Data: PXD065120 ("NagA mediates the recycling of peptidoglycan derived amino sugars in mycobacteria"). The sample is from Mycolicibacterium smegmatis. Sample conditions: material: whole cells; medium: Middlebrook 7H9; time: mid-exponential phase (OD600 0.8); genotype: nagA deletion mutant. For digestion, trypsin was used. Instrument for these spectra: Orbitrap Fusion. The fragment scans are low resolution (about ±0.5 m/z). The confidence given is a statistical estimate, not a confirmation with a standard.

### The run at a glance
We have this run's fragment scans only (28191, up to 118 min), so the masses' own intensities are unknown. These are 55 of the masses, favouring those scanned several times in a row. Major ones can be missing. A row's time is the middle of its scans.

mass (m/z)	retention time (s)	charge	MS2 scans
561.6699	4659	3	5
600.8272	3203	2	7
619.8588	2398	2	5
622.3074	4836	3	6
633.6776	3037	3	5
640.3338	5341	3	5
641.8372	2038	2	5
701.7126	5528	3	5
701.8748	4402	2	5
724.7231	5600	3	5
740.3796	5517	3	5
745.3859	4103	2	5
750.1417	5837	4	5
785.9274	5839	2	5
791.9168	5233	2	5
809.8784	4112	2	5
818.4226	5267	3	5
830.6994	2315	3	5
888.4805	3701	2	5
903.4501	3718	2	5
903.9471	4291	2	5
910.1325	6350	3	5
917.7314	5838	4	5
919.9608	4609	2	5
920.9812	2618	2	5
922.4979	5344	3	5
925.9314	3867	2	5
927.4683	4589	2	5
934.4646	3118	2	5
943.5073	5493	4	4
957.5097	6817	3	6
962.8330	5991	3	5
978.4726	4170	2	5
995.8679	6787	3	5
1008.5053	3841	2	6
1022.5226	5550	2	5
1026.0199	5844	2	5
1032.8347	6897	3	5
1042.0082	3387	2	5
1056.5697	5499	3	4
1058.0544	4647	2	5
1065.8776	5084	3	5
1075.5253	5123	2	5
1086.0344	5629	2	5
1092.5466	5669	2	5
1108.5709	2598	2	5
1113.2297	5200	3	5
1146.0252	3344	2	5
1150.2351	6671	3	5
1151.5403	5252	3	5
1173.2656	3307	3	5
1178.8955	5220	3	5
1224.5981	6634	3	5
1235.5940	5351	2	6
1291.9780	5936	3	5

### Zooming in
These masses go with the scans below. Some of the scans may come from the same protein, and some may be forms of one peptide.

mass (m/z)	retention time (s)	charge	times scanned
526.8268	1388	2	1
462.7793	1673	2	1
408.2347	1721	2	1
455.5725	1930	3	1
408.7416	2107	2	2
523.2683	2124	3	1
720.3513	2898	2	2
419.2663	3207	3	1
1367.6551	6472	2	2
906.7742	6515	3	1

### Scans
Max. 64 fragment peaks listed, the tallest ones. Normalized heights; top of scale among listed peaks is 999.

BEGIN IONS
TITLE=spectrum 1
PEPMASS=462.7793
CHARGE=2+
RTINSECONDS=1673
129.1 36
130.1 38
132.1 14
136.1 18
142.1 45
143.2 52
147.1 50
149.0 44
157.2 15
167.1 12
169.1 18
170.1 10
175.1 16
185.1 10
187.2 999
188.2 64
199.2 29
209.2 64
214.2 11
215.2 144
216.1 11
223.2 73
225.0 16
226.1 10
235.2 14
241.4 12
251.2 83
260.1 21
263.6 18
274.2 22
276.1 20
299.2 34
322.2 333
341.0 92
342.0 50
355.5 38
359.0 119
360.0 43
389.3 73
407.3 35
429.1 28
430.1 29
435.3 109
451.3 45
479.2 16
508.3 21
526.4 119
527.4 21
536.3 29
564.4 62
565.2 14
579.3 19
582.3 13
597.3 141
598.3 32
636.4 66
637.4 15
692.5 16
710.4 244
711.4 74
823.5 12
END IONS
Proposed sequence: TIIAHLEK - 0.99
Fragment ions: y1-H2O 129.1; y1-NH3 130.1; y1 147.1; a2 187.2; b2 215.2; y5^2+ 299.2; y3 389.3; y4 526.4; y4 iso1 527.4; b5 536.3; y5 597.3; y5 iso1 598.3; y6 710.4; y6 iso1 711.4

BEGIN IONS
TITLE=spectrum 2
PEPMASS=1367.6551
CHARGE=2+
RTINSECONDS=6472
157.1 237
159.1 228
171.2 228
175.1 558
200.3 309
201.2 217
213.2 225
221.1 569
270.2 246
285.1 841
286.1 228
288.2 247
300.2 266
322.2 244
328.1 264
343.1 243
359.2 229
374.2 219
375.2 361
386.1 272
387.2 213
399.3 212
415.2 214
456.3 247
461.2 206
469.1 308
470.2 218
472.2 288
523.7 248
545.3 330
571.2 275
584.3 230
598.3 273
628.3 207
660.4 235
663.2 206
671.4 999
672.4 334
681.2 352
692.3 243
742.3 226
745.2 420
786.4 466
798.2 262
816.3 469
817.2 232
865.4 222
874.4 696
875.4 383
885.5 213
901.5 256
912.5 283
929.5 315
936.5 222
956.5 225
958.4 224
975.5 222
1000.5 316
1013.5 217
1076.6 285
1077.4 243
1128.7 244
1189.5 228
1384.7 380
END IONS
Proposed sequence: M(ox)HTTEEALAIVDAFLTTPWSEAER - 0.99
Fragment ions: y1-H2O 157.1; Imm-W 159.1; y1 175.1; b2 285.1; y3 375.2; b3 386.1; b4-H2O 469.1; b5-H2O 598.3; b6 745.2; b7-H2O 798.2; b7 816.3; b7 iso1 817.2; y7 874.4; y7 iso1 875.4; a8 901.5; b8 929.5; y8-NH3 958.4; y8 975.5; b9 1000.5; y9 1076.6; y9 iso1 1077.4; y10 1189.5

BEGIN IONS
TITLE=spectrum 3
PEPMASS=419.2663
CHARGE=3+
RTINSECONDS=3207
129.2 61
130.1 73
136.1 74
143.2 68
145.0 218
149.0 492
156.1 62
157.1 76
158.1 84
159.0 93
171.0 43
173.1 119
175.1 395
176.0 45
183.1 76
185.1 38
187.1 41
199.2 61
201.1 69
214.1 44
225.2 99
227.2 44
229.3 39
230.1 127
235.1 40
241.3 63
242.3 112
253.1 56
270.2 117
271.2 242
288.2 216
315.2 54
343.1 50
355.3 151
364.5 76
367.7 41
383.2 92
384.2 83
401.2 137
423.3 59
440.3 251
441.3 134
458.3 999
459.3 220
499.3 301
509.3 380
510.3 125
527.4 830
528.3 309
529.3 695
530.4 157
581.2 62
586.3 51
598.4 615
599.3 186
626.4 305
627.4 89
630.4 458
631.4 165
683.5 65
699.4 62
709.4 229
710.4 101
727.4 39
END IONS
Proposed sequence: RLLGSVTAGLIR - 0.99
Fragment ions: a1 129.2; y1-H2O 157.1; y1-NH3 158.1; y1 175.1; y3^2+ 201.1; a2 242.3; b2-NH3 253.1; b2 270.2; y2-NH3 271.2; y2 288.2; b7-H2O^2+ or a3 355.3; y3 401.2; b4-NH3 423.3; b4 440.3; y4 458.3; y4 iso1 459.3; b5-H2O 509.3; b5 527.4; b5 iso1 528.3; y5 529.3; y5 iso1 530.4; b6 626.4; b6 iso1 627.4; y6 630.4; y6 iso1 631.4; b7-H2O 709.4; b7-H2O iso1 710.4; b7 727.4

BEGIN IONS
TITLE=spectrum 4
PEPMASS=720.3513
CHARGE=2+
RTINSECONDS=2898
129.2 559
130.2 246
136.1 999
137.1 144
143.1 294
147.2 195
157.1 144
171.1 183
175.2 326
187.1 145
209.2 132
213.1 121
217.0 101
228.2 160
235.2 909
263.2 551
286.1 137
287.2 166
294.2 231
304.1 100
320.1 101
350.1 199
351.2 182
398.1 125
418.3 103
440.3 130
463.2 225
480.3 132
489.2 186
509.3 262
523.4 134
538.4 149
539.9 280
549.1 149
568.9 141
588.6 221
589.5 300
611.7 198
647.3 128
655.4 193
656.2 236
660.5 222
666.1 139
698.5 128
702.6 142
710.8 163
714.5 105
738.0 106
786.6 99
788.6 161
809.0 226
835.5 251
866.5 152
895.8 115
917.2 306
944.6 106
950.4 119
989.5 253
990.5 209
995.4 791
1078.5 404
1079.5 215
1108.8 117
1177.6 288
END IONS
Proposed sequence: VYVGADHAGFEFK - 0.99
Fragment ions: y1-H2O 129.2; Imm-Y 136.1; y1 147.2; a2 235.2; b2 263.2; y2 294.2; y7^2+ 418.3; y10^2+ 539.9; y11^2+ 589.5; y6 698.5; y7 835.5; y8 950.4; a10 989.5; y10 1078.5; y10 iso1 1079.5; y11 1177.6

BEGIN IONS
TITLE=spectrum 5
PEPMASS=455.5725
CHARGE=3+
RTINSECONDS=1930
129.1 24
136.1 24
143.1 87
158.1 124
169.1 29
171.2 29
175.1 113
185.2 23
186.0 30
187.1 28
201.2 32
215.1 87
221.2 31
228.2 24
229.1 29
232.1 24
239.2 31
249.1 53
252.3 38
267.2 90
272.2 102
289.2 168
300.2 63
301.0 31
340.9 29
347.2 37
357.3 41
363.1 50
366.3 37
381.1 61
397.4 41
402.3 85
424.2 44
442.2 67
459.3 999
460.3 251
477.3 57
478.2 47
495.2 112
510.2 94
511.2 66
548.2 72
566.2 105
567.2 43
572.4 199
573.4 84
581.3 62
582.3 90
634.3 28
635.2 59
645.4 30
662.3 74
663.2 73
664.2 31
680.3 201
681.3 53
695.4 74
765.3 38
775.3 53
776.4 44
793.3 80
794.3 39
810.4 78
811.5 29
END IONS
Proposed sequence: EHNNANLIGIGGR - 0.99
Fragment ions: y1-NH3 158.1; y1 175.1; y2-NH3 215.1; y2 232.1; b2-H2O 249.1; b2 267.2; y3-NH3 272.2; y3 289.2; b3-H2O 363.1; b3 381.1; b7^2+ 397.4; y4 402.3; y5-NH3 442.2; y5 459.3; y5 iso1 460.3; b4 495.2; b5-H2O 548.2; b5 566.2; y6 572.4; y6 iso1 573.4; b6-H2O 662.3; b6 680.3; b6 iso1 681.3; b7-H2O 775.3; b7 793.3; b7 iso1 794.3

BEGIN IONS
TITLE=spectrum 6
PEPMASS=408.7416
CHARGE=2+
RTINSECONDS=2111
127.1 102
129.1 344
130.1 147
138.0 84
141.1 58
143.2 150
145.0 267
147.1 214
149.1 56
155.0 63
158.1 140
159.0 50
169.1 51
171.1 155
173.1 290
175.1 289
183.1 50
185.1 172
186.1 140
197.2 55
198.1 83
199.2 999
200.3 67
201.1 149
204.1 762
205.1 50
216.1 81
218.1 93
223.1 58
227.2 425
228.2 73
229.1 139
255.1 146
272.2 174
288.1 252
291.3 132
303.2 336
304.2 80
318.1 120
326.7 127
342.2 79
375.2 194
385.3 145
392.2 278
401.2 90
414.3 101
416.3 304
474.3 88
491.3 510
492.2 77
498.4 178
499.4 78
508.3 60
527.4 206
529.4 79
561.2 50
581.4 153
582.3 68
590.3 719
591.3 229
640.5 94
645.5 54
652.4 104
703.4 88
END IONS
Proposed sequence: LLVVGC(cam)R - 0.98
Fragment ions: y1-NH3 158.1; y1 175.1; a2 199.2; b2 227.2; y3-NH3 375.2; y3 392.2; y4 491.3; y4 iso1 492.2; y5 590.3; y5 iso1 591.3; y6 703.4

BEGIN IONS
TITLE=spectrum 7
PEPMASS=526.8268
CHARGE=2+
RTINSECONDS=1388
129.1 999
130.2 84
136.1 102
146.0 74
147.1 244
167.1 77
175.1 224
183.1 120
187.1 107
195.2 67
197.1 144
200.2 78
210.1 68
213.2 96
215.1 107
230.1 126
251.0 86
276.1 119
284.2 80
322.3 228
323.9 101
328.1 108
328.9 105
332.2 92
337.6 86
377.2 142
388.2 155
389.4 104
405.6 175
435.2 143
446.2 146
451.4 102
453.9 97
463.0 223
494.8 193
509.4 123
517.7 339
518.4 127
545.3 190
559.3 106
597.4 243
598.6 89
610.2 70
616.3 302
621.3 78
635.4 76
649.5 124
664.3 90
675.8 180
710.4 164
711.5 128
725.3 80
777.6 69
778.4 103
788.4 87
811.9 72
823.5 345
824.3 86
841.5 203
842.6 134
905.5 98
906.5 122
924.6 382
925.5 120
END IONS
Relative to scan 1, the neutral mass is about 128.10 Da heavier. Recurring here: that scan's y1, y5 and y6.
Proposed sequence: KTIIAHLEK - 0.99
Fragment ions: y1-H2O 129.1; y1 147.1; b2-NH3 213.2; b2 230.1; y2 276.1; b8^2+ or y8-H2O^2+ 453.9; y8^2+ 463.0; b5-H2O 509.4; prec-H2O^2+ 517.7; y5 597.4; y6 710.4; b7 777.6; y7 823.5; y7 iso1 824.3; y8 924.6; y8 iso1 925.5

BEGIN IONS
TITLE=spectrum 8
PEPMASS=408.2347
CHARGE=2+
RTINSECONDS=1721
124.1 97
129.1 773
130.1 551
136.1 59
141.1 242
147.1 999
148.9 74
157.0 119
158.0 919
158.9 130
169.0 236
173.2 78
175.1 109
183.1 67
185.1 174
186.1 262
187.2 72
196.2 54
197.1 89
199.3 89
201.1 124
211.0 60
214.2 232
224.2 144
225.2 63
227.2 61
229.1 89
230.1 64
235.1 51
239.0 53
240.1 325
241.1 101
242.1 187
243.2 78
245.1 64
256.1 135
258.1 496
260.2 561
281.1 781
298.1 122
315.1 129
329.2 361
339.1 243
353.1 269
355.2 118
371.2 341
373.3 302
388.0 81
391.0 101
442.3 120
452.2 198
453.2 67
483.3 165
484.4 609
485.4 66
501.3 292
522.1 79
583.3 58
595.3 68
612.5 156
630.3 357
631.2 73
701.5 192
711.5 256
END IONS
Proposed sequence: NAEQLLK - 0.99
Fragment ions: y1-H2O 129.1; y1 147.1; a2 158.0; b2-NH3 169.0; b2 186.1; y2 260.2; b3-NH3 298.1; b3 315.1; y3-H2O 355.2; y3 373.3; y4 501.3; y5 630.3; y5 iso1 631.2; y6 701.5

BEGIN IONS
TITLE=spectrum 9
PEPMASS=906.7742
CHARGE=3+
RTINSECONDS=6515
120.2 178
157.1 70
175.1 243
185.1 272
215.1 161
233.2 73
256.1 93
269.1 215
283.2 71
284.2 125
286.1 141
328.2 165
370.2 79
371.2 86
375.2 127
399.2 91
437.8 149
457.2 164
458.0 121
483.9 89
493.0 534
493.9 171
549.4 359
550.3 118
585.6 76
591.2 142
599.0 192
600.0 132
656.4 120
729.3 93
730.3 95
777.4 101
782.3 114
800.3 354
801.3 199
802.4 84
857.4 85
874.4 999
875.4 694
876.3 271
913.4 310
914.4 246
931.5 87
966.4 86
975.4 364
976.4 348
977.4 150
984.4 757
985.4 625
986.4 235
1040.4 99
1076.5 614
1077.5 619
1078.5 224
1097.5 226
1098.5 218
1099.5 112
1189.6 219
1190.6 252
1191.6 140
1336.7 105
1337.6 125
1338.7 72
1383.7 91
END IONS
Relative to scan 2, this peptide measures about 15.99 Da lighter. Recurring here: that scan's y1, y3, y7, y8, y9 and y10. Moved by the same mass: that scan's b2 to 269.1, b3 to 370.2, b6 to 729.3, b7 to 800.3, b8 to 913.4.
Proposed sequence: MHTTEEALAIVDAFLTTPWSEAER - 0.99
Fragment ions: Imm-F 120.2; y1-H2O 157.1; y1 175.1; b2 269.1; y2-H2O 286.1; b3 370.2; y3 375.2; y7^2+ 437.8; b8^2+ 457.2; b9^2+ 493.0; b10^2+ 549.4; y5 591.2; b11^2+ 599.0; b12^2+ 656.4; b6 729.3; y6 777.4; b7-H2O 782.3; b7 800.3; b7 iso1 801.3; y7 874.4; y7 iso1 875.4; b8 913.4; b9-H2O 966.4; y8 975.4; b9 984.4; y9 1076.5; b10 1097.5; y10 1189.6; y11 1336.7

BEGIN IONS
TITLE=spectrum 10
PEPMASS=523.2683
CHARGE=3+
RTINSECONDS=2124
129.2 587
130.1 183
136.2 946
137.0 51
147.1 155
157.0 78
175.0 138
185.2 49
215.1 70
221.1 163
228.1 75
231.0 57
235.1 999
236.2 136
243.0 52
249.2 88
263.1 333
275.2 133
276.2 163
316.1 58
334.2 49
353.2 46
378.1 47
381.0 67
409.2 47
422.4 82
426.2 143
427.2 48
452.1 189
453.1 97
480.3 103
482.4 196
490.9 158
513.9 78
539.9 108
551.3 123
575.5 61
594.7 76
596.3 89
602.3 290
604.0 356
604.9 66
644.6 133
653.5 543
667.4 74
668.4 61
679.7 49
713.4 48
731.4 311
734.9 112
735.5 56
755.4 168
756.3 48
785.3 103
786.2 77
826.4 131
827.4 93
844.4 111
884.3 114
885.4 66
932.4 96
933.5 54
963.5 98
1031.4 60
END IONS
Against scan 4, the neutral mass is about 128.10 Da heavier. Recurring here: that scan's b2 and y1. Moved by the same mass, divided by the ion's charge: scan 4's y2 to 422.4 (y3 here), y6 to 826.4 (y7 here), y7 to 963.5 (y8 here), y7^2+ to 482.4 (y8^2+ here), y10^2+ to 604.0 (y11^2+ here).
Proposed sequence: VYVGADHAGFEFKK - 0.99
Fragment ions: y1-H2O 129.2; Imm-Y 136.2; y1 147.1; a2 235.1; b2 263.1; y2 275.2; y4^2+ or y7^3+ 276.2; a3 334.2; y3 422.4; y8^2+ 482.4; y9^2+ 539.9; y4 551.3; y10^2+ 575.5; y11^2+ 604.0; y12-H2O^2+ 644.6; y12^2+ 653.5; y13^2+ 734.9; y6 755.4; y6 iso1 756.3; y7 826.4; y8 963.5

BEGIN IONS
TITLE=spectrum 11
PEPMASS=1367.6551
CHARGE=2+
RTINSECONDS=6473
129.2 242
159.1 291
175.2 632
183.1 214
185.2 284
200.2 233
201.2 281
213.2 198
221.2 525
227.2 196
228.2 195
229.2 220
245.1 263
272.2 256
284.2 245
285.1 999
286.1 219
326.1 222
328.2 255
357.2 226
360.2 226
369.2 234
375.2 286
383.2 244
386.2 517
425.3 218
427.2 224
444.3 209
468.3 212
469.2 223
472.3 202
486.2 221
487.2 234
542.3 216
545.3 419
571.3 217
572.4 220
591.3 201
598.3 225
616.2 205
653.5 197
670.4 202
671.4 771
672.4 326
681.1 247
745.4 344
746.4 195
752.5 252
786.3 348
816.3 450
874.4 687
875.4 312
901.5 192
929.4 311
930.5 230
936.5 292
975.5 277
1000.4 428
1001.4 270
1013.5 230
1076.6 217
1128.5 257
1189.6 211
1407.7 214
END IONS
The same precursor as scan 2 and at about the same time. Recurring here: that scan's b8, b9, y1, y3, y7, y8, y9 and y10.
Proposed sequence: M(ox)HTTEEALAIVDAFLTTPWSEAER - 0.99
Fragment ions: Imm-W 159.1; y1 175.2; b2 285.1; y3-H2O 357.2; y3 375.2; b3 386.2; b4-H2O 469.2; y4-H2O 486.2; b4 487.2; y5 591.3; b5-H2O 598.3; b5 616.2; b6 745.4; b6 iso1 746.4; b7 816.3; y7 874.4; y7 iso1 875.4; a8 901.5; b8 929.4; b8 iso1 930.5; y8 975.5; b9 1000.4; b9 iso1 1001.4; y9 1076.6; y10 1189.6; y12 1407.7

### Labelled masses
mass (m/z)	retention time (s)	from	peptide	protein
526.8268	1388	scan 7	KTIIAHLEK	Ribose-5-phosphate isomerase B (I7FQK1)
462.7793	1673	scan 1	TIIAHLEK	Ribose-5-phosphate isomerase B (I7FQK1)
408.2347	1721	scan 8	NAEQLLK	UspA domain protein (I7G3Z3)
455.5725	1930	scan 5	EHNNANLIGIGGR	Ribose-5-phosphate isomerase B (I7FQK1)
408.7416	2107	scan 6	LLVVGC(cam)R	UspA domain protein (I7G3Z3)
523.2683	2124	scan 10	VYVGADHAGFEFKK	Ribose-5-phosphate isomerase B (I7FQK1)
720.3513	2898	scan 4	VYVGADHAGFEFK	Ribose-5-phosphate isomerase B (I7FQK1)
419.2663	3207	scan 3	RLLGSVTAGLIR	UspA domain protein (I7G3Z3)
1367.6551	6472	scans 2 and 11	M(ox)HTTEEALAIVDAFLTTPWSEAER	Ribose-5-phosphate isomerase B (I7FQK1)
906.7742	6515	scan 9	MHTTEEALAIVDAFLTTPWSEAER	Ribose-5-phosphate isomerase B (I7FQK1)

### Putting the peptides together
- Scans 1, 2, 4, 5, 7, 9, 10 and 11: 6 peptides of Ribose-5-phosphate isomerase B (MSMEI_4566, I7FQK1). These scans cover residues 3-24 and 98-134 of its 159 residues.
- Scans 3, 6 and 8: 3 peptides of UspA domain protein (MSMEI_3854, I7G3Z3). These scans cover residues 69-75, 115-121 and 129-140 of its 296 residues.